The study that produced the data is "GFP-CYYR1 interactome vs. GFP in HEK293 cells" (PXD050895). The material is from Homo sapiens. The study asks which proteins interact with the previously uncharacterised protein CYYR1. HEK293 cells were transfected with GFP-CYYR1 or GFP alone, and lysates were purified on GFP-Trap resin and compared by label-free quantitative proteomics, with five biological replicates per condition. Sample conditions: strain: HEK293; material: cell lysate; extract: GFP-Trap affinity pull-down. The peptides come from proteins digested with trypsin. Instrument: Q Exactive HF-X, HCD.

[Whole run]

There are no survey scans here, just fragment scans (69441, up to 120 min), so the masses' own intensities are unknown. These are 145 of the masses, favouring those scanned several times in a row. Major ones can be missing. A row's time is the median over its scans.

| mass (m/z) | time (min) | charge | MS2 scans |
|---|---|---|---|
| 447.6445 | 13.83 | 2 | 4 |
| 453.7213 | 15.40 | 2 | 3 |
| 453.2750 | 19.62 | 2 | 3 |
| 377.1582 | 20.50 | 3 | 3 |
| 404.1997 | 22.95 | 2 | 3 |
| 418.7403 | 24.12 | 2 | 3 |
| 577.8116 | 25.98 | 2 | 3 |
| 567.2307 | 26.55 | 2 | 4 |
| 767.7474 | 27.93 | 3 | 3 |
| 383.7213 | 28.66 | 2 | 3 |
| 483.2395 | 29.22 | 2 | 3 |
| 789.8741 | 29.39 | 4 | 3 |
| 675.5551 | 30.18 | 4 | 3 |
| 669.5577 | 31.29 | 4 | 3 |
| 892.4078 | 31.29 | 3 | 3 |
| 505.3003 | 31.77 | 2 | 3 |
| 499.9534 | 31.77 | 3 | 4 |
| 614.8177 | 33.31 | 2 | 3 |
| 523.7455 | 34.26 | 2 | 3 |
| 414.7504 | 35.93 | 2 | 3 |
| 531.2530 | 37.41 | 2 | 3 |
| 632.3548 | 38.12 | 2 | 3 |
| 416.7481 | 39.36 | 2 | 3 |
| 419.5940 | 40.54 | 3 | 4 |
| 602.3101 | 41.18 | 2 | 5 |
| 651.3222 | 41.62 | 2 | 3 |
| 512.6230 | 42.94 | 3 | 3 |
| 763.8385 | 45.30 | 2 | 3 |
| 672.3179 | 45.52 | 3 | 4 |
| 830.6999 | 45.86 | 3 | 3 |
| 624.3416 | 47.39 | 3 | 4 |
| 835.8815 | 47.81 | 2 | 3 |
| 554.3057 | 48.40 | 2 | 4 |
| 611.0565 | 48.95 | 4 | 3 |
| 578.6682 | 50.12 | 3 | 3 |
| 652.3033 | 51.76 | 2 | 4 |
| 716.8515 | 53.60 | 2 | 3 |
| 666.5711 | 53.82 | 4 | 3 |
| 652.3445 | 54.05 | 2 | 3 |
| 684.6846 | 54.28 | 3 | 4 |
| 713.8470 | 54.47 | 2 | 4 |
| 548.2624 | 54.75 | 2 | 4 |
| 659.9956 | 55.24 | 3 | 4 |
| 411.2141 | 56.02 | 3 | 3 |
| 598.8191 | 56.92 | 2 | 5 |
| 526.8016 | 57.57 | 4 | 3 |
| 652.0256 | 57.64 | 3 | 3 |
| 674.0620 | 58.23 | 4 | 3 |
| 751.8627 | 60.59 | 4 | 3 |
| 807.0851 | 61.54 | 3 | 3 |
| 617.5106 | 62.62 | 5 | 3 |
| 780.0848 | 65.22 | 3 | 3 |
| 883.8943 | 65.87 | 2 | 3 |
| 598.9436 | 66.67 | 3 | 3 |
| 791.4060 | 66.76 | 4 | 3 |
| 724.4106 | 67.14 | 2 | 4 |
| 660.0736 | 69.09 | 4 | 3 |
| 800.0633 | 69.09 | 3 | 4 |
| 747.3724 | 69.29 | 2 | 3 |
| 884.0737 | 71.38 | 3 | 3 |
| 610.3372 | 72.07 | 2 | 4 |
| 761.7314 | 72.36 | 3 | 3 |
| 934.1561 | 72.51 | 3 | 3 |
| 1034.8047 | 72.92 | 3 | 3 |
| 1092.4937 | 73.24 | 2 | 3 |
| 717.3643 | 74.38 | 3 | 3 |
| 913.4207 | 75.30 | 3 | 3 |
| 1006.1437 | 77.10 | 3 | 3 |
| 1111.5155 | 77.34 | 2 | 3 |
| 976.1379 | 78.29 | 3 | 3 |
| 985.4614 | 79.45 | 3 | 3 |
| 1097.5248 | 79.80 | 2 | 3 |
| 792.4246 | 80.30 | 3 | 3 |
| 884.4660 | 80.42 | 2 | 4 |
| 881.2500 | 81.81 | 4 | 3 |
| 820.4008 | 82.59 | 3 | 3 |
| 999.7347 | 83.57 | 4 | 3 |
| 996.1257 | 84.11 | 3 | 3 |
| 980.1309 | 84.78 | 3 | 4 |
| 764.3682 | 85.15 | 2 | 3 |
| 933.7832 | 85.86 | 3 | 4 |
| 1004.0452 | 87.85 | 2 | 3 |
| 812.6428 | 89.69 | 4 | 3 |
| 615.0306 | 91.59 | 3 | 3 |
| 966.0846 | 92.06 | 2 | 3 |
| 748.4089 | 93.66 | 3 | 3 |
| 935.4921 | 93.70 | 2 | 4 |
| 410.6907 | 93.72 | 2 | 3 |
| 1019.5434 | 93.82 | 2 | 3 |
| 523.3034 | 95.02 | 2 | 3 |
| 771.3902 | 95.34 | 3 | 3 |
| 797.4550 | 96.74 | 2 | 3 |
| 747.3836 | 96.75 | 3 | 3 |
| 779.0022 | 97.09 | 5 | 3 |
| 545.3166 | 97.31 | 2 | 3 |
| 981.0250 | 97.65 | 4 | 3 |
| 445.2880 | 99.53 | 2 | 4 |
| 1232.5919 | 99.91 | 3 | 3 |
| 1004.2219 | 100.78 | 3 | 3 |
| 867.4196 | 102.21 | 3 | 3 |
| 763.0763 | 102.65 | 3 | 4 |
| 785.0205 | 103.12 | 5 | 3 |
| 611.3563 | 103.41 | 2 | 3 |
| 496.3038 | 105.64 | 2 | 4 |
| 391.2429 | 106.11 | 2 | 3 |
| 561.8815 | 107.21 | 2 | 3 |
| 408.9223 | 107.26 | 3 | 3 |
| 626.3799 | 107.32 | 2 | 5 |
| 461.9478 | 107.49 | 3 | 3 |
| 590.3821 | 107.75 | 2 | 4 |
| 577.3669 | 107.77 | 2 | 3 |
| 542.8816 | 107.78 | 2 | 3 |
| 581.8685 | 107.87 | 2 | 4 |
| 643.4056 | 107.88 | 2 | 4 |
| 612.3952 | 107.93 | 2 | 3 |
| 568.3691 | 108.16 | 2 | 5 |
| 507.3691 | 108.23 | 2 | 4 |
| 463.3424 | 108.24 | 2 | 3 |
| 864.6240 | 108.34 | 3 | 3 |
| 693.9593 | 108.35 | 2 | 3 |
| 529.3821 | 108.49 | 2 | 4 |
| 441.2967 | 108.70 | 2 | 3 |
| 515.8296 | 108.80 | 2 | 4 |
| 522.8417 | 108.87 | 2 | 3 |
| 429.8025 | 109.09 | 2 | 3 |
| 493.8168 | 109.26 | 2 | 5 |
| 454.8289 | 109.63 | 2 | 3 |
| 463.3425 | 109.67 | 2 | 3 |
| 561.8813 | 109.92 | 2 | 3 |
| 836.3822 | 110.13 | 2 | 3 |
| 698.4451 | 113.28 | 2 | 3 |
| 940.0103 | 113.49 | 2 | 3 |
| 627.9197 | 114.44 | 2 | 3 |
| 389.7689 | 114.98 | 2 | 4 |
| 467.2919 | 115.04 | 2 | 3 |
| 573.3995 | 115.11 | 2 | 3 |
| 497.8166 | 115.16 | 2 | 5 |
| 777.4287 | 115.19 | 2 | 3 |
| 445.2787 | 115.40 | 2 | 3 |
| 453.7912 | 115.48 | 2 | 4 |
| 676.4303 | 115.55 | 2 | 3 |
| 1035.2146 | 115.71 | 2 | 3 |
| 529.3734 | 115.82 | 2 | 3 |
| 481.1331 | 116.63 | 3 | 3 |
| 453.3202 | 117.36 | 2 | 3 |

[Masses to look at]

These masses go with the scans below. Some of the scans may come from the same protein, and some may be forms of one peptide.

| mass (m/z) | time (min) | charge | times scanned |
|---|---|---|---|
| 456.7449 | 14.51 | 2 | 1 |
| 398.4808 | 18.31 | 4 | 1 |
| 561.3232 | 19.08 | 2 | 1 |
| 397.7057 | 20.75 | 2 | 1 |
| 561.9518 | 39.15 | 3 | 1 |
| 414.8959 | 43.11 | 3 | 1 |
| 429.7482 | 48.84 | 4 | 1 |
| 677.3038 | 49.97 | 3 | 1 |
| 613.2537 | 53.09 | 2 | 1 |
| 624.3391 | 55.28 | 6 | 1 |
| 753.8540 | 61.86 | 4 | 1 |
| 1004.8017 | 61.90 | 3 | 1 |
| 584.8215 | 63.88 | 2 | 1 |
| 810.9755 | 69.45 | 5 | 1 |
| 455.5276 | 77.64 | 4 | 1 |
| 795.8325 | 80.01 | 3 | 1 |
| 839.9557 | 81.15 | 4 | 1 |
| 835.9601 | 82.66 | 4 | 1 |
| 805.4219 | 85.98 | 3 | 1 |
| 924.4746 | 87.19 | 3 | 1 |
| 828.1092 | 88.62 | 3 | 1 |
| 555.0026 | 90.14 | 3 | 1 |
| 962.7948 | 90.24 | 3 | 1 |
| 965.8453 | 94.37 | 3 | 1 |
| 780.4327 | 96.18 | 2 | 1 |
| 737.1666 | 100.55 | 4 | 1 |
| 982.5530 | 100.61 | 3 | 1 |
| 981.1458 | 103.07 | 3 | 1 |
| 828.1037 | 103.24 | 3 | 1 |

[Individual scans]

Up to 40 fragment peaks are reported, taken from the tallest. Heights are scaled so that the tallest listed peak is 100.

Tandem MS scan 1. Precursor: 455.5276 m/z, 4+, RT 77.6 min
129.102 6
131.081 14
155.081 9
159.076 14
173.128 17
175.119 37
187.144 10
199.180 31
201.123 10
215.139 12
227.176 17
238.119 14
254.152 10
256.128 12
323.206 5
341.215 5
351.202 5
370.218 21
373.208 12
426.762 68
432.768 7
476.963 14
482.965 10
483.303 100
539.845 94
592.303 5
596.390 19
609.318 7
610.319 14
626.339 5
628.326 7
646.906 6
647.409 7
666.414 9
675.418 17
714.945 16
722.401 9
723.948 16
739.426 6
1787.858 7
Best candidate: ASITPGTILIILTGRHR, secure, 99%
Protein: Large ribosomal subunit protein eL6 (RPL6, Q02878)
Peaks accounted for:
129.102 6 ?
131.081 14 a(2)
155.081 9 int PG
159.076 14 b(2)
173.128 17 int SI-CO
175.119 37 y(1)
187.144 10 int IT-CO
199.180 31 int IL-CO
201.123 10 int SI
215.139 12 int IT
227.176 17 int IL
238.119 14 int TPG-H2O
254.152 10 b(3)-H2O
256.128 12 int TPG
323.206 5 ?
341.215 5 ?
351.202 5 ?
370.218 21 y(6)++
373.208 12 b(4)
426.762 68 y(7)++
432.768 7 ?
476.963 14 ?
482.965 10 y(13)+++
483.303 100 y(8)++
539.845 94 y(9)++
592.303 5 ?
596.390 19 y(10)++
609.318 7 y(5)-NH3
610.319 14 b(7)-H2O
626.339 5 y(5)
628.326 7 b(7)
646.906 6 y(11)++
647.409 7 y(11)++ isotope
666.414 9 y(12)-H2O++
675.418 17 y(12)++
714.945 16 y(13)-H2O++
722.401 9 y(6)-NH3
723.948 16 y(13)++
739.426 6 y(6)
1787.858 7 ?

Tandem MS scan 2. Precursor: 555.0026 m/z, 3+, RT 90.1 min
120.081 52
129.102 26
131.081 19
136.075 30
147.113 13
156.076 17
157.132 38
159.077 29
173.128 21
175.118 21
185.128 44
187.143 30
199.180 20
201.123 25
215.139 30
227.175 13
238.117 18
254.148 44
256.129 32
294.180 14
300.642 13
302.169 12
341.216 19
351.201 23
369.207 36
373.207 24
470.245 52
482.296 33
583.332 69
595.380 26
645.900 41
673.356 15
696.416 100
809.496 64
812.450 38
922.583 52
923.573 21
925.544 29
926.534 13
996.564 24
Compared with scan 1, the neutral mass is about 156.10 Da lighter. Recurring here: scan 1's b(2) and b(4). Moved by the same mass, divided by the ion's charge: scan 1's y(5) to 470.25 (y(4) here), y(6) to 583.33 (y(5) here), y(13)++ to 645.90 (y(12)++ here).
Best candidate: ASITPGTILIILTGRH, secure, 99%
Protein: Large ribosomal subunit protein eL6 (RPL6, Q02878)
Peaks accounted for:
120.081 52 ?
129.102 26 ?
131.081 19 a(2)
136.075 30 ?
147.113 13 ?
156.076 17 y(1)
157.132 38 ?
159.077 29 b(2)
173.128 21 int SI-CO
175.118 21 ?
185.128 44 ?
187.143 30 int IT-CO
199.180 20 int IL-CO
201.123 25 int SI
215.139 30 int IT
227.175 13 int IL
238.117 18 int TPG-H2O
254.148 44 b(3)-H2O
256.129 32 int TPG
294.180 14 ?
300.642 13 ?
302.169 12 int SIT
341.216 19 ?
351.201 23 ?
369.207 36 ?
373.207 24 b(4)
470.245 52 y(4)
482.296 33 int PGTIL
583.332 69 y(5)
595.380 26 int PGTILI
645.900 41 y(12)++
673.356 15 ?
696.416 100 y(6)
809.496 64 y(7)
812.450 38 ?
922.583 52 y(8)
923.573 21 ?
925.544 29 ?
926.534 13 ?
996.564 24 ?

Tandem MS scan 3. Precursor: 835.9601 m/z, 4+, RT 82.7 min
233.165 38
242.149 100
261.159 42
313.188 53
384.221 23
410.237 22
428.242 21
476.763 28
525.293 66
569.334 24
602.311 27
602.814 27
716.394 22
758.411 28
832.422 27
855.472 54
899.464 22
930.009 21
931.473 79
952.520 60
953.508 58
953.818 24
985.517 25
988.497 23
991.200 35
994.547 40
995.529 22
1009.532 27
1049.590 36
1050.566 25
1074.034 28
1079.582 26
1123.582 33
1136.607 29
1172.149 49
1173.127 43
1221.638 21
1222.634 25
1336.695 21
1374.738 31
Best candidate: LQAAATLTEVANGIESLGVKPDLPPPPSKAPMK, probable, 90%
Protein: Host cell factor 1 (HCFC1, P51610)
Peaks accounted for:
233.165 38 ?
242.149 100 b(2)
261.159 42 ?
313.188 53 b(3)
384.221 23 b(4)
410.237 22 int PPSK
428.242 21 y(8)++
476.763 28 y(9)++
525.293 66 y(10)++
569.334 24 ?
602.311 27 ?
602.814 27 ?
716.394 22 ?
758.411 28 y(7)
832.422 27 ?
855.472 54 y(8)
899.464 22 b(9)
930.009 21 y(18)++
931.473 79 ?
952.520 60 y(9)
953.508 58 ?
953.818 24 ?
985.517 25 ?
988.497 23 ?
991.200 35 ?
994.547 40 y(19)++
995.529 22 ?
1009.532 27 ?
1049.590 36 y(10)
1050.566 25 ?
1074.034 28 ?
1079.582 26 y(21)++
1123.582 33 ?
1136.607 29 y(22)++
1172.149 49 y(23)++
1173.127 43 ?
1221.638 21 ?
1222.634 25 b(13)-H2O
1336.695 21 y(26)++
1374.738 31 y(13)

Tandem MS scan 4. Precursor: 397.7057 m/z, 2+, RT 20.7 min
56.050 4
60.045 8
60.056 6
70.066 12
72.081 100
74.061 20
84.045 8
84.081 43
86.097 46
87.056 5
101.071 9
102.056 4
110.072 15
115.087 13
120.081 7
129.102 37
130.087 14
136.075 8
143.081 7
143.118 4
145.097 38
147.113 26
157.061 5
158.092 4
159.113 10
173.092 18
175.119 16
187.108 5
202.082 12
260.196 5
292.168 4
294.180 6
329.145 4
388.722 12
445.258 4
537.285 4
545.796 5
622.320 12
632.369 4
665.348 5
Best candidate: TAAEQFK, probable, 90%
Protein: Spindle and kinetochore-associated protein 2 (SKA2, Q8WVK7)
Peaks accounted for:
56.050 4 ?
60.045 8 ?
60.056 6 ?
70.066 12 ?
72.081 100 ?
74.061 20 a(1)
84.045 8 Imm-E-H2O
84.081 43 Imm-K-NH3
86.097 46 ?
87.056 5 ?
101.071 9 Imm-Q
102.056 4 Imm-E
110.072 15 ?
115.087 13 ?
120.081 7 Imm-F
129.102 37 y(1)-H2O
130.087 14 y(1)-NH3
136.075 8 ?
143.081 7 ?
143.118 4 ?
145.097 38 a(2)
147.113 26 y(1)
157.061 5 ?
158.092 4 ?
159.113 10 ?
173.092 18 b(2)
175.119 16 ?
187.108 5 ?
202.082 12 ?
260.196 5 ?
292.168 4 ?
294.180 6 y(2)
329.145 4 int AEQ
388.722 12 ?
445.258 4 ?
537.285 4 ?
545.796 5 ?
622.320 12 y(5)
632.369 4 ?
665.348 5 ?

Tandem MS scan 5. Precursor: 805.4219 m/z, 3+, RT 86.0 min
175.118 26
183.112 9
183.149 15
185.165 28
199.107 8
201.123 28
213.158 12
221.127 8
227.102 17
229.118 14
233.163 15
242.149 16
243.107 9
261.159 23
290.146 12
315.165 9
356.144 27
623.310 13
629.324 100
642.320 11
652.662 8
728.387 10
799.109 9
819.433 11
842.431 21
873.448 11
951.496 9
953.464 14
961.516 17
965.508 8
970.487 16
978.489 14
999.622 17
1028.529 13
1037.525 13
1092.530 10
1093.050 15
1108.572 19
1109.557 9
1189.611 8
Best candidate: VIQGDGVDINTLQEIVEGMKQK, probable, 90%
Protein: Nicotinamide phosphoribosyltransferase (NAMPT, P43490)
Peaks accounted for:
175.118 26 ?
183.112 9 ?
183.149 15 ?
185.165 28 a(2)
199.107 8 ?
201.123 28 ?
213.158 12 b(2)
221.127 8 ?
227.102 17 ?
229.118 14 ?
233.163 15 ?
242.149 16 ?
243.107 9 ?
261.159 23 ?
290.146 12 ?
315.165 9 ?
356.144 27 ?
623.310 13 ?
629.324 100 ?
642.320 11 ?
652.662 8 ?
728.387 10 ?
799.109 9 ?
819.433 11 y(7)
842.431 21 ?
873.448 11 y(15)++
951.496 9 y(17)++
953.464 14 ?
961.516 17 ?
965.508 8 ?
970.487 16 ?
978.489 14 ?
999.622 17 ?
1028.529 13 ?
1037.525 13 y(19)++
1092.530 10 y(20)-H2O++
1093.050 15 ?
1108.572 19 ?
1109.557 9 ?
1189.611 8 y(10)

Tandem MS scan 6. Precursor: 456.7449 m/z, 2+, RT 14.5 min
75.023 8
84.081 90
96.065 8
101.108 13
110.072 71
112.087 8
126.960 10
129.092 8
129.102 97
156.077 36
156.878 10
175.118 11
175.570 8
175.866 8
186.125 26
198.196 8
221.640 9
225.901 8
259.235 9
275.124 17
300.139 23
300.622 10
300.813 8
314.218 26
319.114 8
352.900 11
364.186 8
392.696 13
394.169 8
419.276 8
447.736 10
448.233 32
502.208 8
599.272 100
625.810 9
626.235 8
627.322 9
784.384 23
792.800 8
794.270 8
Best candidate: KGKPHCSR, secure, 98%
Protein: Large ribosomal subunit protein eL6 (RPL6, Q02878)
Peaks accounted for:
75.023 8 ?
84.081 90 Imm-K-NH3
96.065 8 ?
101.108 13 a(1)
110.072 71 Imm-H
112.087 8 Imm-R-NH3
126.960 10 ?
129.092 8 ?
129.102 97 ?
156.077 36 ?
156.878 10 ?
175.118 11 y(1)
175.570 8 ?
175.866 8 ?
186.125 26 b(2)
198.196 8 ?
221.640 9 ?
225.901 8 ?
259.235 9 ?
275.124 17 ?
300.139 23 y(5)++
300.622 10 ?
300.813 8 ?
314.218 26 b(3)
319.114 8 ?
352.900 11 ?
364.186 8 y(6)++
392.696 13 y(7)++
394.169 8 ?
419.276 8 ?
447.736 10 parent-H2O++
448.233 32 parent-NH3++
502.208 8 ?
599.272 100 y(5)
625.810 9 ?
626.235 8 ?
627.322 9 ?
784.384 23 y(7)
792.800 8 ?
794.270 8 ?

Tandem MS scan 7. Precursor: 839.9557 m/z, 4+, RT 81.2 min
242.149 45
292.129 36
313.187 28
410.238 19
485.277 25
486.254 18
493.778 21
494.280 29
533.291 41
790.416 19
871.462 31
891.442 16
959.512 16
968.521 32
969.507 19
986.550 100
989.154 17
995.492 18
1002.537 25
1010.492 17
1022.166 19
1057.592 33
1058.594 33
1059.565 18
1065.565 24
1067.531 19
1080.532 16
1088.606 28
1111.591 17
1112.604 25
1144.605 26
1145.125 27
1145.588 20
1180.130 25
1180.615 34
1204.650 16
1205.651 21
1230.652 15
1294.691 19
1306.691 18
Relative to scan 3, the neutral mass is about 15.98 Da heavier. Recurring here: that scan's b(2) and b(3). Shifted by that mass, divided by the ion's charge: scan 3's y(8) to 871.46, y(9) to 968.52, y(10) to 1065.57, y(10)++ to 533.29, y(19)++ to 1002.54.
Best candidate: LQAAATLTEVANGIESLGVKPDLPPPPSKAPM[+15.9949]K, probable, 90%
Protein: Host cell factor 1 (HCFC1, P51610)
Peaks accounted for:
242.149 45 b(2)
292.129 36 ?
313.187 28 b(3)
410.238 19 int PPSK
485.277 25 ?
486.254 18 ?
493.778 21 ?
494.280 29 ?
533.291 41 y(10)++
790.416 19 ?
871.462 31 y(8)
891.442 16 ?
959.512 16 ?
968.521 32 y(9)
969.507 19 ?
986.550 100 ?
989.154 17 ?
995.492 18 ?
1002.537 25 y(19)++
1010.492 17 ?
1022.166 19 ?
1057.592 33 ?
1058.594 33 ?
1059.565 18 ?
1065.565 24 y(10)
1067.531 19 ?
1080.532 16 ?
1088.606 28 ?
1111.591 17 ?
1112.604 25 ?
1144.605 26 y(22)++
1145.125 27 ?
1145.588 20 ?
1180.130 25 y(23)++
1180.615 34 ?
1204.650 16 ?
1205.651 21 ?
1230.652 15 ?
1294.691 19 ?
1306.691 18 ?

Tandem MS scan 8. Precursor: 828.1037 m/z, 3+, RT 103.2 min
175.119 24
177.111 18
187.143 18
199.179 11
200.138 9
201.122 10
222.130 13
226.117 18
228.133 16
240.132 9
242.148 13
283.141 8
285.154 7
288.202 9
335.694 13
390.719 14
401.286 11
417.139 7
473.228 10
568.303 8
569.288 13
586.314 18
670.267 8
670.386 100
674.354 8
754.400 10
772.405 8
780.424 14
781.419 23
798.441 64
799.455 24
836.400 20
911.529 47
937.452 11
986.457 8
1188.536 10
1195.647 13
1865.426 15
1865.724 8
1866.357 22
Best candidate: TGSINISVWDDVGNLIQPGDIIR, probable, 90%
Protein: SOSS complex subunit B1 (NABP2, Q9BQ15)
Peaks accounted for:
175.119 24 y(1)
177.111 18 ?
187.143 18 ?
199.179 11 ?
200.138 9 int IN-CO
201.122 10 int SI
222.130 13 ?
226.117 18 int QP
228.133 16 int IN
240.132 9 ?
242.148 13 int IQ
283.141 8 ?
285.154 7 int GNL
288.202 9 y(2)
335.694 13 y(6)++
390.719 14 y(7)-H2O++
401.286 11 y(3)
417.139 7 int WDD
473.228 10 b(5)
568.303 8 b(6)-H2O
569.288 13 b(6)-NH3
586.314 18 b(6)
670.267 8 ?
670.386 100 y(6)
674.354 8 ?
754.400 10 b(8)-H2O
772.405 8 b(8)
780.424 14 y(7)-H2O
781.419 23 y(7)-NH3
798.441 64 y(7)
799.455 24 ?
836.400 20 ?
911.529 47 y(8)
937.452 11 ?
986.457 8 ?
1188.536 10 b(11)
1195.647 13 ?
1865.426 15 ?
1865.724 8 ?
1866.357 22 ?

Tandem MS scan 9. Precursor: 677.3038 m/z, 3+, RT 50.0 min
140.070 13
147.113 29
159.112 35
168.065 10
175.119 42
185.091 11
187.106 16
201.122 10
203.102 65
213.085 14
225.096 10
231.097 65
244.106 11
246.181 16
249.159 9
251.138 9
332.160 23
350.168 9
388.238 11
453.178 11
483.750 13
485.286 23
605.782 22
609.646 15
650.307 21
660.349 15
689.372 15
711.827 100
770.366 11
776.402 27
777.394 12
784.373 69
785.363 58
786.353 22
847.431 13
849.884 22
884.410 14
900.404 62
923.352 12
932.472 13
Best candidate: TETEFPDEDEETRLYR, probable, 90%
Protein: RNA-binding protein 33 (RBM33, Q96EV2)
Peaks accounted for:
140.070 13 ?
147.113 29 ?
159.112 35 ?
168.065 10 ?
175.119 42 y(1)
185.091 11 ?
187.106 16 ?
201.122 10 ?
203.102 65 a(2)
213.085 14 b(2)-H2O
225.096 10 ?
231.097 65 b(2)
244.106 11 ?
246.181 16 ?
249.159 9 ?
251.138 9 ?
332.160 23 ?
350.168 9 ?
388.238 11 ?
453.178 11 ?
483.750 13 y(7)++
485.286 23 ?
605.782 22 y(9)++
609.646 15 ?
650.307 21 ?
660.349 15 ?
689.372 15 ?
711.827 100 y(11)++
770.366 11 ?
776.402 27 ?
777.394 12 ?
784.373 69 ?
785.363 58 y(12)++
786.353 22 ?
847.431 13 ?
849.884 22 y(13)++
884.410 14 ?
900.404 62 y(14)++
923.352 12 ?
932.472 13 ?

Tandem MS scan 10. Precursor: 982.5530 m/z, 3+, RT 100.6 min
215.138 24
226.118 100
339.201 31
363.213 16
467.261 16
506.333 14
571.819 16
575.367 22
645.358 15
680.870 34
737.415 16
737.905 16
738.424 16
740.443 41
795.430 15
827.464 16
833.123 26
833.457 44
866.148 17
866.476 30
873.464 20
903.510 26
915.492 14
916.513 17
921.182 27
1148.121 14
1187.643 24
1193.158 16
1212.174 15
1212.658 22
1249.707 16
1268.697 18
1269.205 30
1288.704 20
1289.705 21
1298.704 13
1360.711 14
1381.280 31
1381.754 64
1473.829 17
Best candidate: AIPQLQGYLRSVFALTNGIYPHKLVF, probable, 90%
Protein: Large ribosomal subunit protein eL6 (RPL6, Q02878)
Peaks accounted for:
215.138 24 ?
226.118 100 ?
339.201 31 int IPQ
363.213 16 int PHK
467.261 16 int PQLQ
506.333 14 y(4)
571.819 16 ?
575.367 22 int PHKLV
645.358 15 ?
680.870 34 ?
737.415 16 b(13)++
737.905 16 ?
738.424 16 ?
740.443 41 y(6)
795.430 15 ?
827.464 16 ?
833.123 26 ?
833.457 44 ?
866.148 17 ?
866.476 30 ?
873.464 20 ?
903.510 26 y(7)
915.492 14 ?
916.513 17 ?
921.182 27 y(24)+++
1148.121 14 y(20)++
1187.643 24 y(10)
1193.158 16 ?
1212.174 15 y(21)++
1212.658 22 ?
1249.707 16 ?
1268.697 18 y(22)++
1269.205 30 y(22)++ isotope
1288.704 20 y(11)
1289.705 21 y(11) isotope
1298.704 13 ?
1360.711 14 ?
1381.280 31 y(24)++
1381.754 64 b(25)-H2O++
1473.829 17 b(13)

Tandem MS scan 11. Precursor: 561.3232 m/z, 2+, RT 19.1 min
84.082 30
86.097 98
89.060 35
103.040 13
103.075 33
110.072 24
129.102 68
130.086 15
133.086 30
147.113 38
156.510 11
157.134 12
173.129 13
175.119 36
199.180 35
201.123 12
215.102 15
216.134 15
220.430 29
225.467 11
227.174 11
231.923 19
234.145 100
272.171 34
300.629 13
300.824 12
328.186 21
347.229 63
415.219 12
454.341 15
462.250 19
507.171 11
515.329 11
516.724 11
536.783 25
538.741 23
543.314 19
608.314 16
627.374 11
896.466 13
Best candidate: unidentified

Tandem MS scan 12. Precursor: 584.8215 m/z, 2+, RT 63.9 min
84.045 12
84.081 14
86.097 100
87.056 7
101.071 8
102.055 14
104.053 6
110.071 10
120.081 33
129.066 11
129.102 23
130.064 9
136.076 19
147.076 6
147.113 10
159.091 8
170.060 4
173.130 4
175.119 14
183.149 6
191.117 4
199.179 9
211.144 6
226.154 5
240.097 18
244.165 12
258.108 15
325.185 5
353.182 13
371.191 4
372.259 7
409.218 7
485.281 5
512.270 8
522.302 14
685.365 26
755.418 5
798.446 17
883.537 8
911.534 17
Best candidate: EQLLYLYAR, secure, 99%
Protein: Acyl-CoA-binding domain-containing protein 6 (ACBD6, Q9BR61)
Peaks accounted for:
84.045 12 Imm-E-H2O
84.081 14 ?
86.097 100 Imm-L/I
87.056 7 ?
101.071 8 Imm-Q
102.055 14 a(1)
104.053 6 ?
110.071 10 ?
120.081 33 ?
129.066 11 ?
129.102 23 ?
130.064 9 ?
136.076 19 Imm-Y
147.076 6 ?
147.113 10 ?
159.091 8 ?
170.060 4 ?
173.130 4 ?
175.119 14 y(1)
183.149 6 ?
191.117 4 ?
199.179 9 ?
211.144 6 ?
226.154 5 ?
240.097 18 b(2)-H2O
244.165 12 ?
258.108 15 b(2)
325.185 5 ?
353.182 13 b(3)-H2O
371.191 4 b(3)
372.259 7 ?
409.218 7 y(3)
485.281 5 ?
512.270 8 ?
522.302 14 y(4)
685.365 26 y(5)
755.418 5 ?
798.446 17 y(6)
883.537 8 ?
911.534 17 y(7)

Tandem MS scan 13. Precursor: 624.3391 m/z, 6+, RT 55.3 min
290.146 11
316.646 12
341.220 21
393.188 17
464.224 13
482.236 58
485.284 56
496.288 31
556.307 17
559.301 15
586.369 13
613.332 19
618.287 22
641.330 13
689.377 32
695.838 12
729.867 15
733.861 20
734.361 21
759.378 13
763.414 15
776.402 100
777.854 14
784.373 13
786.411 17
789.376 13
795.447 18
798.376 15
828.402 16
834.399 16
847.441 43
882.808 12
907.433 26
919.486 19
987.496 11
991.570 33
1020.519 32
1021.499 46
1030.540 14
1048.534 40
Best candidate: HSISGPISTSKPLTALSDKRPNYGEIPVQEHLLR, uncertain, 60% or other, uncertain, 40%
Protein: Cytospin-A (SPECC1L, Q69YQ0), if the peptide is right
Peaks accounted for:
290.146 11 b(6)++
316.646 12 ?
341.220 21 ?
393.188 17 ?
464.224 13 b(5)-H2O
482.236 58 b(5)
485.284 56 ?
496.288 31 y(8)++
556.307 17 ?
559.301 15 ?
586.369 13 ?
613.332 19 ?
618.287 22 ?
641.330 13 ?
689.377 32 ?
695.838 12 ?
729.867 15 ?
733.861 20 ?
734.361 21 ?
759.378 13 ?
763.414 15 b(22)+++
776.402 100 ?
777.854 14 ?
784.373 13 ?
786.411 17 ?
789.376 13 ?
795.447 18 y(6)
798.376 15 ?
828.402 16 ?
834.399 16 ?
847.441 43 ?
882.808 12 y(23)+++
907.433 26 ?
919.486 19 ?
987.496 11 ?
991.570 33 y(8)
1020.519 32 ?
1021.499 46 ?
1030.540 14 ?
1048.534 40 ?

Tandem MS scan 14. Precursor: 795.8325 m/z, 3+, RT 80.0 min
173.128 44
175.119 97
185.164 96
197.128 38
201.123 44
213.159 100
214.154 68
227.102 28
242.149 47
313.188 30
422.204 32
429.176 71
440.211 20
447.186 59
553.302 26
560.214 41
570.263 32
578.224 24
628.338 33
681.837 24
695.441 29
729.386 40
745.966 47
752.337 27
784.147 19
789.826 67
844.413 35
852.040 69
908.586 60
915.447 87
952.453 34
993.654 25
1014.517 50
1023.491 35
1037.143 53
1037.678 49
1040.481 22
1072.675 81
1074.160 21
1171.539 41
Best candidate: QLASGLLLVTGPLVLNRVPLRR, probable, 90%
Protein: Large ribosomal subunit protein eL6 (RPL6, Q02878)
Peaks accounted for:
173.128 44 ?
175.119 97 y(1)
185.164 96 ?
197.128 38 ?
201.123 44 ?
213.159 100 ?
214.154 68 a(2)
227.102 28 ?
242.149 47 b(2)
313.188 30 b(3)
422.204 32 ?
429.176 71 ?
440.211 20 b(5)-NH3
447.186 59 ?
553.302 26 b(6)-NH3
560.214 41 ?
570.263 32 ?
578.224 24 ?
628.338 33 ?
681.837 24 ?
695.441 29 y(12)++
729.386 40 ?
745.966 47 y(13)++
752.337 27 ?
784.147 19 ?
789.826 67 parent-H2O+++
844.413 35 ?
852.040 69 y(15)++
908.586 60 y(16)++
915.447 87 ?
952.453 34 ?
993.654 25 ?
1014.517 50 ?
1023.491 35 ?
1037.143 53 y(19)++
1037.678 49 ?
1040.481 22 ?
1072.675 81 y(20)++
1074.160 21 ?
1171.539 41 ?

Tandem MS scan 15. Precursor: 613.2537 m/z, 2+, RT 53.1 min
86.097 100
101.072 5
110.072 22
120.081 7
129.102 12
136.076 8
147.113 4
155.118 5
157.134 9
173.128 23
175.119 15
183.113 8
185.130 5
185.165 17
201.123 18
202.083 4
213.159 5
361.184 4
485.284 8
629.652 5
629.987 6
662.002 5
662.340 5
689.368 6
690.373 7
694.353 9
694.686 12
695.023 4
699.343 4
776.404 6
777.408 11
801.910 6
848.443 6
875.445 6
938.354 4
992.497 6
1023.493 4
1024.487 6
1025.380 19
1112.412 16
Best candidate: SICDPTCMNGGK, uncertain, 45% or other, uncertain, 55%
Protein: von Willebrand factor D and EGF domain-containing protein (VWDE, Q8N2E2), if the peptide is right
Peaks accounted for:
86.097 100 Imm-L/I
101.072 5 ?
110.072 22 ?
120.081 7 ?
129.102 12 y(1)-H2O
136.076 8 ?
147.113 4 y(1)
155.118 5 ?
157.134 9 ?
173.128 23 a(2)
175.119 15 ?
183.113 8 b(2)-H2O
185.130 5 ?
185.165 17 ?
201.123 18 b(2)
202.083 4 ?
213.159 5 ?
361.184 4 ?
485.284 8 ?
629.652 5 ?
629.987 6 ?
662.002 5 ?
662.340 5 ?
689.368 6 ?
690.373 7 ?
694.353 9 ?
694.686 12 ?
695.023 4 ?
699.343 4 ?
776.404 6 ?
777.408 11 ?
801.910 6 ?
848.443 6 ?
875.445 6 ?
938.354 4 ?
992.497 6 ?
1023.493 4 ?
1024.487 6 ?
1025.380 19 y(10)
1112.412 16 ?

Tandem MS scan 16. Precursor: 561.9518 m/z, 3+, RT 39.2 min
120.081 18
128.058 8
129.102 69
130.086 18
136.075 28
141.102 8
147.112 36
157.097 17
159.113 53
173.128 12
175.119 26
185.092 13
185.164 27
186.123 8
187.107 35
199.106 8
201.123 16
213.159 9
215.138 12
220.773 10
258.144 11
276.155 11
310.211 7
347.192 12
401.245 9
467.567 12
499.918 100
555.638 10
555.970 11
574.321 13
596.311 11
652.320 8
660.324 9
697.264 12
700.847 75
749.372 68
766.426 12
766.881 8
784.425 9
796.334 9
Best candidate: VSPPEDEEVKNLAEK, secure, 99%
Protein: SURP and G-patch domain-containing protein 1 (SUGP1, Q8IWZ8)
Peaks accounted for:
120.081 18 ?
128.058 8 ?
129.102 69 y(1)-H2O
130.086 18 y(1)-NH3
136.075 28 ?
141.102 8 ?
147.112 36 y(1)
157.097 17 int SP-CO
159.113 53 a(2)
173.128 12 ?
175.119 26 ?
185.092 13 int SP
185.164 27 ?
186.123 8 ?
187.107 35 b(2)
199.106 8 ?
201.123 16 ?
213.159 9 ?
215.138 12 ?
220.773 10 ?
258.144 11 y(2)-H2O
276.155 11 y(2)
310.211 7 ?
347.192 12 y(3)
401.245 9 y(7)++
467.567 12 y(12)+++
499.918 100 y(13)+++
555.638 10 ?
555.970 11 ?
574.321 13 y(5)
596.311 11 ?
652.320 8 y(11)++
660.324 9 b(12)-H2O++
697.264 12 int PPEDEE
700.847 75 y(12)++
749.372 68 y(13)++
766.426 12 ?
766.881 8 ?
784.425 9 ?
796.334 9 ?

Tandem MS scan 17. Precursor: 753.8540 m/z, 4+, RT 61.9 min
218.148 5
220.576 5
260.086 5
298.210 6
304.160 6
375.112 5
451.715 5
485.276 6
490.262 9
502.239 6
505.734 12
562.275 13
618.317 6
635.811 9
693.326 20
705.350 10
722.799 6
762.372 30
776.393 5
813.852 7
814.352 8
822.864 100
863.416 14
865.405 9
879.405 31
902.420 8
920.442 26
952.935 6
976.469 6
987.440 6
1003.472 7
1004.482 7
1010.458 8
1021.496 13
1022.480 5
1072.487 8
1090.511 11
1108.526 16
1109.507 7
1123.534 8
Best candidate: SLGHSRGEADLFDSGDIFSTGTGSQSVER, secure, 99%
Protein: WASH complex subunit 2A (WASHC2A, Q641Q2) (or a close relative)
Peaks accounted for:
218.148 5 ?
220.576 5 ?
260.086 5 int DSG
298.210 6 ?
304.160 6 y(2)
375.112 5 int DSGD
451.715 5 y(9)-H2O++
485.276 6 ?
490.262 9 y(4)
502.239 6 y(10)-H2O++
505.734 12 b(10)++
562.275 13 b(11)++
618.317 6 y(5)
635.811 9 b(12)++
693.326 20 b(13)++
705.350 10 y(6)
722.799 6 ?
762.372 30 y(7)
776.393 5 ?
813.852 7 b(16)-H2O++
814.352 8 b(16)-NH3++
822.864 100 b(16)++
863.416 14 y(8)
865.405 9 ?
879.405 31 b(17)++
902.420 8 y(9)-H2O
920.442 26 y(9)
952.935 6 b(18)++
976.469 6 ?
987.440 6 b(19)-H2O++
1003.472 7 y(10)-H2O
1004.482 7 y(10)-H2O isotope
1010.458 8 b(10)
1021.496 13 y(10)
1022.480 5 ?
1072.487 8 ?
1090.511 11 y(11)-H2O
1108.526 16 y(11)
1109.507 7 ?
1123.534 8 b(11)

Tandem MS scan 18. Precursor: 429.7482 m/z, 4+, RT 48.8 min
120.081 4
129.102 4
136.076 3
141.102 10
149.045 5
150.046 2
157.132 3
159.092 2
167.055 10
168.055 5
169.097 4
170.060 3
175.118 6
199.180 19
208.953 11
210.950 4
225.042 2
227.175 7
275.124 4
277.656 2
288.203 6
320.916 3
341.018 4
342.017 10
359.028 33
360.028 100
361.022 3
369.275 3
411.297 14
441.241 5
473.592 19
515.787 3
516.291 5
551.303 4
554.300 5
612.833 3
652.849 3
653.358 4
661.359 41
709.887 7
Best candidate: LLAPPGRNPFVHELR, secure, 99%
Protein: Lysophosphatidylcholine acyltransferase 1 (LPCAT1, Q8NF37)
Peaks accounted for:
120.081 4 Imm-F
129.102 4 ?
136.076 3 ?
141.102 10 ?
149.045 5 ?
150.046 2 ?
157.132 3 ?
159.092 2 ?
167.055 10 ?
168.055 5 ?
169.097 4 ?
170.060 3 ?
175.118 6 y(1)
199.180 19 a(2)
208.953 11 ?
210.950 4 ?
225.042 2 ?
227.175 7 b(2)
275.124 4 ?
277.656 2 y(4)++
288.203 6 y(2)
320.916 3 ?
341.018 4 ?
342.017 10 ?
359.028 33 ?
360.028 100 ?
361.022 3 ?
369.275 3 ?
411.297 14 ?
441.241 5 y(11)+++
473.592 19 y(12)+++
515.787 3 ?
516.291 5 ?
551.303 4 ?
554.300 5 y(4)
612.833 3 y(10)++
652.849 3 y(11)-NH3++
653.358 4 ?
661.359 41 y(11)++
709.887 7 y(12)++

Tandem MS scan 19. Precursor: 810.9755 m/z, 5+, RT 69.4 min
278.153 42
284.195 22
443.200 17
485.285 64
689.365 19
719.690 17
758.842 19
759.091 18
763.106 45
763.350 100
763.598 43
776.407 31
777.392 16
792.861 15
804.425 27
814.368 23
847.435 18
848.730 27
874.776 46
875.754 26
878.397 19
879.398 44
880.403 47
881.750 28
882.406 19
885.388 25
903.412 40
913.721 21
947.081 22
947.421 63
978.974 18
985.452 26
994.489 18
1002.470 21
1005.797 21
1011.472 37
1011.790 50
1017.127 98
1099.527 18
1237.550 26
Best candidate: TEAQSLDSAVPLTNGDTEDDADKMHVDREFAVVTDMK, uncertain, 60% or other, uncertain, 40%
Protein: Ankyrin repeat domain-containing protein 10 (ANKRD10, Q9NXR5), if the peptide is right
Peaks accounted for:
278.153 42 y(2)
284.195 22 ?
443.200 17 ?
485.285 64 ?
689.365 19 ?
719.690 17 ?
758.842 19 ?
759.091 18 ?
763.106 45 ?
763.350 100 ?
763.598 43 ?
776.407 31 ?
777.392 16 ?
792.861 15 ?
804.425 27 ?
814.368 23 b(8)-H2O
847.435 18 ?
848.730 27 ?
874.776 46 ?
875.754 26 ?
878.397 19 ?
879.398 44 ?
880.403 47 ?
881.750 28 ?
882.406 19 ?
885.388 25 b(9)-H2O
903.412 40 b(9)
913.721 21 ?
947.081 22 y(25)+++
947.421 63 y(25)+++ isotope
978.974 18 ?
985.452 26 b(10)-NH3
994.489 18 ?
1002.470 21 b(10)
1005.797 21 ?
1011.472 37 ?
1011.790 50 ?
1017.127 98 y(27)+++
1099.527 18 b(11)
1237.550 26 ?

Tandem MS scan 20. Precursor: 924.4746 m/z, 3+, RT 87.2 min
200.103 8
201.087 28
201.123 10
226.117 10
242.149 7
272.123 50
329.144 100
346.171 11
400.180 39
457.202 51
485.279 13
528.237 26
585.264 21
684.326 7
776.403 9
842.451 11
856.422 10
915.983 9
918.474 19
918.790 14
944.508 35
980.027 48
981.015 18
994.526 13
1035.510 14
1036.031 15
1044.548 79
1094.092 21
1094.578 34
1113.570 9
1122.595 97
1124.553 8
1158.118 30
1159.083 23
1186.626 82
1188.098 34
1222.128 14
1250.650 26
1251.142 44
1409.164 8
Best candidate: [+42.0106]-SAAGAGAGVEAGFSSEELLSLRFPLHR, probable, 90%
Protein: Ankyrin repeat domain-containing protein 10 (ANKRD10, Q9NXR5)
Peaks accounted for:
200.103 8 int AAG
201.087 28 b(2)
201.123 10 int LS
226.117 10 ?
242.149 7 ?
272.123 50 b(3)
329.144 100 b(4)
346.171 11 ?
400.180 39 b(5)
457.202 51 b(6)
485.279 13 ?
528.237 26 b(7)
585.264 21 b(8)
684.326 7 b(9)
776.403 9 ?
842.451 11 y(14)++
856.422 10 ?
915.983 9 y(15)++
918.474 19 parent-H2O+++
918.790 14 parent-NH3+++
944.508 35 y(16)++
980.027 48 y(17)++
981.015 18 ?
994.526 13 ?
1035.510 14 ?
1036.031 15 y(18)-NH3++
1044.548 79 y(18)++
1094.092 21 y(19)++
1094.578 34 ?
1113.570 9 y(20)-H2O++
1122.595 97 y(20)++
1124.553 8 ?
1158.118 30 y(21)++
1159.083 23 ?
1186.626 82 y(22)++
1188.098 34 ?
1222.128 14 y(23)++
1250.650 26 y(24)++
1251.142 44 y(24)++ isotope
1409.164 8 ?

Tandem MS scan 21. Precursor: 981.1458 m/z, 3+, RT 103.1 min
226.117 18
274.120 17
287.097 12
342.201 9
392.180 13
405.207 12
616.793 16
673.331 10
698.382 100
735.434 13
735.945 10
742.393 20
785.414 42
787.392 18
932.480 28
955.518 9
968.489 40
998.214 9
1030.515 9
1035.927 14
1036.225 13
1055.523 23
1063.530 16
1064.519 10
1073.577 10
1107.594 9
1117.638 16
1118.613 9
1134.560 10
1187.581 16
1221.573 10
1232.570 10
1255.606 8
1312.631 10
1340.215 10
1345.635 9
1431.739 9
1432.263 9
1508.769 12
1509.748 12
Best candidate: MAAIGTDKELSDLLDFSAMFSPPVNSGK, probable, 90%
Protein: Transcription factor 12 (TCF12, Q99081)
Peaks accounted for:
226.117 18 ?
274.120 17 b(3)
287.097 12 ?
342.201 9 int DLL
392.180 13 ?
405.207 12 y(4)
616.793 16 b(12)++
673.331 10 b(13)++
698.382 100 y(7)
735.434 13 ?
735.945 10 ?
742.393 20 ?
785.414 42 y(8)
787.392 18 b(15)++
932.480 28 y(9)
955.518 9 ?
968.489 40 ?
998.214 9 ?
1030.515 9 b(10)
1035.927 14 ?
1036.225 13 ?
1055.523 23 ?
1063.530 16 y(10)
1064.519 10 ?
1073.577 10 ?
1107.594 9 ?
1117.638 16 ?
1118.613 9 ?
1134.560 10 y(11)
1187.581 16 ?
1221.573 10 y(12)
1232.570 10 b(12)
1255.606 8 ?
1312.631 10 ?
1340.215 10 ?
1345.635 9 ?
1431.739 9 ?
1432.263 9 ?
1508.769 12 ?
1509.748 12 ?

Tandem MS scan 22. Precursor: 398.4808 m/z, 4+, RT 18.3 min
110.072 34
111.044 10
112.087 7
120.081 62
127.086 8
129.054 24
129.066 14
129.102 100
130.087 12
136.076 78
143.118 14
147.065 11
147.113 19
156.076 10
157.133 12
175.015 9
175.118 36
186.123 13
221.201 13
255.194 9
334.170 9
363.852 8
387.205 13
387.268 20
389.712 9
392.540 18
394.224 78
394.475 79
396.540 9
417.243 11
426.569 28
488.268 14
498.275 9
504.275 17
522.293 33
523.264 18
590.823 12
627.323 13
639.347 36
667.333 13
Relative to scan 6, the neutral mass is about 678.42 Da heavier. The peaks in common include scan 6's b(2) and y(1). Shifted by that mass, divided by the ion's charge: scan 6's y(5)++ to 639.35 (y(11)++ here).
Best candidate: KGKPHCSRNPVLVR, secure, 99%
Protein: Large ribosomal subunit protein eL6 (RPL6, Q02878)
Peaks accounted for:
110.072 34 Imm-H
111.044 10 ?
112.087 7 Imm-R-NH3
120.081 62 ?
127.086 8 ?
129.054 24 ?
129.066 14 ?
129.102 100 ?
130.087 12 ?
136.076 78 ?
143.118 14 ?
147.065 11 ?
147.113 19 ?
156.076 10 ?
157.133 12 ?
175.015 9 ?
175.118 36 y(1)
186.123 13 b(2)
221.201 13 ?
255.194 9 ?
334.170 9 ?
363.852 8 ?
387.205 13 ?
387.268 20 y(3)
389.712 9 ?
392.540 18 ?
394.224 78 y(10)+++
394.475 79 ?
396.540 9 ?
417.243 11 ?
426.569 28 y(11)+++
488.268 14 y(13)+++
498.275 9 ?
504.275 17 ?
522.293 33 y(9)++
523.264 18 ?
590.823 12 y(10)++
627.323 13 ?
639.347 36 y(11)++
667.333 13 ?

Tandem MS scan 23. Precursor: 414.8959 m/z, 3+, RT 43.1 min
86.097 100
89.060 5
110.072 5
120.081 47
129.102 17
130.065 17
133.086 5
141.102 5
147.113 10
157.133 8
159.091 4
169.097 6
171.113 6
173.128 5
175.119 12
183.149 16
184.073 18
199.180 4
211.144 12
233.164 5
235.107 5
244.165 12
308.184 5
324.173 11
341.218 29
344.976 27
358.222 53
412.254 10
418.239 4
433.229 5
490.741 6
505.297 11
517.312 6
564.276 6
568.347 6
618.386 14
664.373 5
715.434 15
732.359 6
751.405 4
Best candidate: ANRWFGVAPPK, secure, 99%
Protein: SURP and G-patch domain-containing protein 1 (SUGP1, Q8IWZ8)
Peaks accounted for:
86.097 100 ?
89.060 5 ?
110.072 5 ?
120.081 47 Imm-F
129.102 17 y(1)-H2O
130.065 17 ?
133.086 5 ?
141.102 5 ?
147.113 10 y(1)
157.133 8 ?
159.091 4 Imm-W
169.097 6 ?
171.113 6 y(3)++
173.128 5 ?
175.119 12 ?
183.149 16 ?
184.073 18 ?
199.180 4 ?
211.144 12 ?
233.164 5 ?
235.107 5 ?
244.165 12 y(2)
308.184 5 ?
324.173 11 b(3)-H2O
341.218 29 y(3)
344.976 27 ?
358.222 53 ?
412.254 10 y(4)
418.239 4 ?
433.229 5 ?
490.741 6 ?
505.297 11 ?
517.312 6 ?
564.276 6 ?
568.347 6 y(6)
618.386 14 ?
664.373 5 ?
715.434 15 ?
732.359 6 b(6)
751.405 4 ?

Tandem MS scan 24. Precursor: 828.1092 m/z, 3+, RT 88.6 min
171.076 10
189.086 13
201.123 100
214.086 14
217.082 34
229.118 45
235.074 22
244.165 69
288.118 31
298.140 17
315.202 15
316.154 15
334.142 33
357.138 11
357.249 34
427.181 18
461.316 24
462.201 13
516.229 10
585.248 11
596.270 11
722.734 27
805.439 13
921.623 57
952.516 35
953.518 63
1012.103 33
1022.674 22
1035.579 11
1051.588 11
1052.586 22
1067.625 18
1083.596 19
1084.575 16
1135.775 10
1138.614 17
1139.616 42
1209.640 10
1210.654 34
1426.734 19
Best candidate: no reliable match

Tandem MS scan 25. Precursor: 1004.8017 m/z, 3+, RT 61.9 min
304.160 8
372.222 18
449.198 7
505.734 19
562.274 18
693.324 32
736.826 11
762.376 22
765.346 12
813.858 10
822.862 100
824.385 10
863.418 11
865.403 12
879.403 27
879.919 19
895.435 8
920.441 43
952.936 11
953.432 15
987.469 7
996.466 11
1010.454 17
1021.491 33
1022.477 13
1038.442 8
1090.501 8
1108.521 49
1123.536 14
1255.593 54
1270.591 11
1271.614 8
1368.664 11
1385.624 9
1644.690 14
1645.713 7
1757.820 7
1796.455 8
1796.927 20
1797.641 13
Same neutral mass as scan 17, in a different charge state and at about the same time. The peaks in common include that scan's b(17)++, b(18)++, y(2), y(7), y(8), y(9), y(10) and y(11).
Best candidate: SLGHSRGEADLFDSGDIFSTGTGSQSVER, secure, 99%
Protein: WASH complex subunit 2A (WASHC2A, Q641Q2) (or a close relative)
Peaks accounted for:
304.160 8 y(2)
372.222 18 ?
449.198 7 ?
505.734 19 b(10)++
562.274 18 b(11)++
693.324 32 b(13)++
736.826 11 ?
762.376 22 y(7)
765.346 12 b(15)++
813.858 10 b(16)-H2O++
822.862 100 b(16)++
824.385 10 b(8)
863.418 11 y(8)
865.403 12 ?
879.403 27 b(17)++
879.919 19 ?
895.435 8 b(9)
920.441 43 y(9)
952.936 11 b(18)++
953.432 15 b(18)++ isotope
987.469 7 b(19)-H2O++
996.466 11 b(19)++
1010.454 17 b(10)
1021.491 33 y(10)
1022.477 13 ?
1038.442 8 ?
1090.501 8 y(11)-H2O
1108.521 49 y(11)
1123.536 14 b(11)
1255.593 54 y(12)
1270.591 11 ?
1271.614 8 ?
1368.664 11 y(13)
1385.624 9 b(13)
1644.690 14 ?
1645.713 7 ?
1757.820 7 b(17)
1796.455 8 ?
1796.927 20 ?
1797.641 13 ?

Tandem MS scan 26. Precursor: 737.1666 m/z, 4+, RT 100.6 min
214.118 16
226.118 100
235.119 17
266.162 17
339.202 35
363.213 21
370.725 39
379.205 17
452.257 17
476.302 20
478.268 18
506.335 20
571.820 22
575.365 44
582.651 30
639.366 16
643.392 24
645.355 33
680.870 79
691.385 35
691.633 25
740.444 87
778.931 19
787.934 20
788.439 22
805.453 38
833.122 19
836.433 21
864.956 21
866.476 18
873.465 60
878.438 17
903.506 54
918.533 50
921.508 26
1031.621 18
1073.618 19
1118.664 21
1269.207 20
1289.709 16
The same neutral mass as scan 10, in a different charge state and at about the same time. Shared peaks include that scan's y(4), y(6) and y(7).
Best candidate: AIPQLQGYLRSVFALTNGIYPHKLVF, uncertain, 60% or other, uncertain, 40%
Protein: Large ribosomal subunit protein eL6 (RPL6, Q02878), if the peptide is right
Peaks accounted for:
214.118 16 ?
226.118 100 ?
235.119 17 ?
266.162 17 ?
339.202 35 int IPQ
363.213 21 int PHK
370.725 39 y(6)++
379.205 17 ?
452.257 17 y(7)++
476.302 20 ?
478.268 18 ?
506.335 20 y(4)
571.820 22 ?
575.365 44 int PHKLV
582.651 30 ?
639.366 16 ?
643.392 24 y(5)
645.355 33 ?
680.870 79 ?
691.385 35 ?
691.633 25 ?
740.444 87 y(6)
778.931 19 ?
787.934 20 ?
788.439 22 ?
805.453 38 ?
833.122 19 ?
836.433 21 ?
864.956 21 ?
866.476 18 ?
873.465 60 ?
878.438 17 ?
903.506 54 y(7)
918.533 50 ?
921.508 26 ?
1031.621 18 ?
1073.618 19 y(9)
1118.664 21 ?
1269.207 20 ?
1289.709 16 ?

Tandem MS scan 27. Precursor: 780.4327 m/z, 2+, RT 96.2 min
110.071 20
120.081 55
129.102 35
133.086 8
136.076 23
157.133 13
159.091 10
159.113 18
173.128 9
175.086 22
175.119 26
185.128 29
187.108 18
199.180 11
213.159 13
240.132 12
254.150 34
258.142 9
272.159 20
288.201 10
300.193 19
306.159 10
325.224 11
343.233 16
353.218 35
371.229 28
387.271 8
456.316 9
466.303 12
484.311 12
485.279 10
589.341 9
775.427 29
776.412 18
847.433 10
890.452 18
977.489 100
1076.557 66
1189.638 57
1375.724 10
Best candidate: LASVLVSDWMAVIR, secure, 99%
Protein: Serine/threonine-protein phosphatase 1 regulatory subunit 10 (PPP1R10, Q96QC0)
Peaks accounted for:
110.071 20 ?
120.081 55 ?
129.102 35 ?
133.086 8 ?
136.076 23 ?
157.133 13 a(2)
159.091 10 Imm-W
159.113 18 int SV-CO
173.128 9 ?
175.086 22 ?
175.119 26 y(1)
185.128 29 b(2)
187.108 18 int SV
199.180 11 ?
213.159 13 int VL
240.132 12 int ASV-H2O
254.150 34 b(3)-H2O
258.142 9 int ASV
272.159 20 b(3)
288.201 10 y(2)
300.193 19 int SVL
306.159 10 ?
325.224 11 ?
343.233 16 a(4)
353.218 35 b(4)-H2O
371.229 28 b(4)
387.271 8 y(3)
456.316 9 a(5)
466.303 12 b(5)-H2O
484.311 12 b(5)
485.279 10 ?
589.341 9 y(5)
775.427 29 y(6)
776.412 18 ?
847.433 10 ?
890.452 18 y(7)
977.489 100 y(8)
1076.557 66 y(9)
1189.638 57 y(10)
1375.724 10 y(12)

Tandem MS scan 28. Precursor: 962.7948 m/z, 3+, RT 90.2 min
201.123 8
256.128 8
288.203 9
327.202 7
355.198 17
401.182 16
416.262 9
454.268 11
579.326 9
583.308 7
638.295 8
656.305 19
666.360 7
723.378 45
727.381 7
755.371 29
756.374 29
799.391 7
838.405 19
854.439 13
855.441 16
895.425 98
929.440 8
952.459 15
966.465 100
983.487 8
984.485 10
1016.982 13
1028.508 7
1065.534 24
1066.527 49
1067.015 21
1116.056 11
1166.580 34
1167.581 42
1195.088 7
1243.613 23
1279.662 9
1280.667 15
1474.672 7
Best candidate: no confident match

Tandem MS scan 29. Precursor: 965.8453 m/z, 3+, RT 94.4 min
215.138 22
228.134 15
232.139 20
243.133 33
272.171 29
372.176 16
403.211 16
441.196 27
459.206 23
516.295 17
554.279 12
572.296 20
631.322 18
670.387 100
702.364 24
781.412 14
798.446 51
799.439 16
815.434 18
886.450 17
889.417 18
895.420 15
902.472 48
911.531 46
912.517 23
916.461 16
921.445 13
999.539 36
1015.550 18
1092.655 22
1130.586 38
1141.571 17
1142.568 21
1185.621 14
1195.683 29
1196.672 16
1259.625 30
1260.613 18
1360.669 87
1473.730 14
Against scan 8, the neutral mass is about 413.22 Da heavier. Recurring here: scan 8's y(6), y(7) and y(8). Shifted by that mass: scan 8's b(5) to 886.45 (b(9) here), b(6) to 999.54 (b(10) here).
Best candidate: VADKTGSINISVWDDVGNLIQPGDIIR, probable, 90%
Protein: SOSS complex subunit B1 (NABP2, Q9BQ15)
Peaks accounted for:
215.138 22 ?
228.134 15 ?
232.139 20 ?
243.133 33 ?
272.171 29 ?
372.176 16 ?
403.211 16 ?
441.196 27 ?
459.206 23 ?
516.295 17 ?
554.279 12 ?
572.296 20 b(6)
631.322 18 ?
670.387 100 y(6)
702.364 24 ?
781.412 14 y(7)-NH3
798.446 51 y(7)
799.439 16 ?
815.434 18 ?
886.450 17 b(9)
889.417 18 ?
895.420 15 ?
902.472 48 ?
911.531 46 y(8)
912.517 23 ?
916.461 16 ?
921.445 13 ?
999.539 36 b(10)
1015.550 18 ?
1092.655 22 ?
1130.586 38 ?
1141.571 17 ?
1142.568 21 ?
1185.621 14 ?
1195.683 29 y(11)
1196.672 16 ?
1259.625 30 ?
1260.613 18 ?
1360.669 87 ?
1473.730 14 ?

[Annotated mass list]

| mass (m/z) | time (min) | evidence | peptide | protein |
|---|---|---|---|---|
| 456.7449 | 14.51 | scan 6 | KGKPHCSR | RPL6 |
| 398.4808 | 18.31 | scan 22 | KGKPHCSRNPVLVR | RPL6 |
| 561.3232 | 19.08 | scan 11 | unknown | - |
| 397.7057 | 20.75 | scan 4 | TAAEQFK | SKA2 |
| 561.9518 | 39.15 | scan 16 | VSPPEDEEVKNLAEK | SUGP1 |
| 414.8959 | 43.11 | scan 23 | ANRWFGVAPPK | SUGP1 |
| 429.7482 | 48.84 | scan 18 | LLAPPGRNPFVHELR | LPCAT1 |
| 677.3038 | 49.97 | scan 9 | TETEFPDEDEETRLYR | RBM33 |
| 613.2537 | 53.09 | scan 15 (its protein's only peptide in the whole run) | SICDPTCMNGGK (only a guess) | VWDE, if the peptide is right (rests on one peptide) |
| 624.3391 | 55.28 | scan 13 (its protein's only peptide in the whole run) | HSISGPISTSKPLTALSDKRPNYGEIPVQEHLLR (uncertain) | SPECC1L, if the peptide is right (rests on one peptide) |
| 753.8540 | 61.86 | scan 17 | SLGHSRGEADLFDSGDIFSTGTGSQSVER | WASHC2A (or a close relative) |
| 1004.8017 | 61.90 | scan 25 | SLGHSRGEADLFDSGDIFSTGTGSQSVER | WASHC2A (or a close relative) |
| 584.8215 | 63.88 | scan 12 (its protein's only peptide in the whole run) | EQLLYLYAR | ACBD6 (rests on one peptide) |
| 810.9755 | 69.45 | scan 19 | TEAQSLDSAVPLTNGDTEDDADKMHVDREFAVVTDMK (uncertain) | ANKRD10, if the peptide is right |
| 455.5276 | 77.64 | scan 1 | ASITPGTILIILTGRHR | RPL6 |
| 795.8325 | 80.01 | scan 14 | QLASGLLLVTGPLVLNRVPLRR | RPL6 |
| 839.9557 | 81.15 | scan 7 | LQAAATLTEVANGIESLGVKPDLPPPPSKAPM[+15.9949]K | HCFC1 |
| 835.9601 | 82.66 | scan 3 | LQAAATLTEVANGIESLGVKPDLPPPPSKAPMK | HCFC1 |
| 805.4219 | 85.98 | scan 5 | VIQGDGVDINTLQEIVEGMKQK | NAMPT |
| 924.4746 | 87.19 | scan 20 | [+42.0106]-SAAGAGAGVEAGFSSEELLSLRFPLHR | ANKRD10 |
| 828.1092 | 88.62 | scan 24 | unknown | - |
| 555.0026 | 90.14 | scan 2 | ASITPGTILIILTGRH | RPL6 |
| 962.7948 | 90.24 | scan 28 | unknown | - |
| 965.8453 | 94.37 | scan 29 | VADKTGSINISVWDDVGNLIQPGDIIR | NABP2 |
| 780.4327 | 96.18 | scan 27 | LASVLVSDWMAVIR | PPP1R10 |
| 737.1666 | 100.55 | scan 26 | AIPQLQGYLRSVFALTNGIYPHKLVF (uncertain) | RPL6, if the peptide is right |
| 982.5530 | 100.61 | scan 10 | AIPQLQGYLRSVFALTNGIYPHKLVF | RPL6 |
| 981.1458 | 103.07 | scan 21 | MAAIGTDKELSDLLDFSAMFSPPVNSGK | TCF12 |
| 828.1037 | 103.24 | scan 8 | TGSINISVWDDVGNLIQPGDIIR | NABP2 |

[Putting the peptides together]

- Scans 1, 2, 6, 10, 14 and 22: 6 peptides of Large ribosomal subunit protein eL6 (RPL6, Q02878). These scans cover residues 39-52, 142-158, 167-188 and 263-288 of its 288 residues. Scan 26 may belong here too.
- Scans 8 and 29: 2 peptides of SOSS complex subunit B1 (NABP2, Q9BQ15). These scans cover residues 43-69 of its 211 residues.
- Scans 16 and 23: 2 peptides of SURP and G-patch domain-containing protein 1 (SUGP1, Q8IWZ8). These scans cover residues 14-24 and 255-269 of its 645 residues.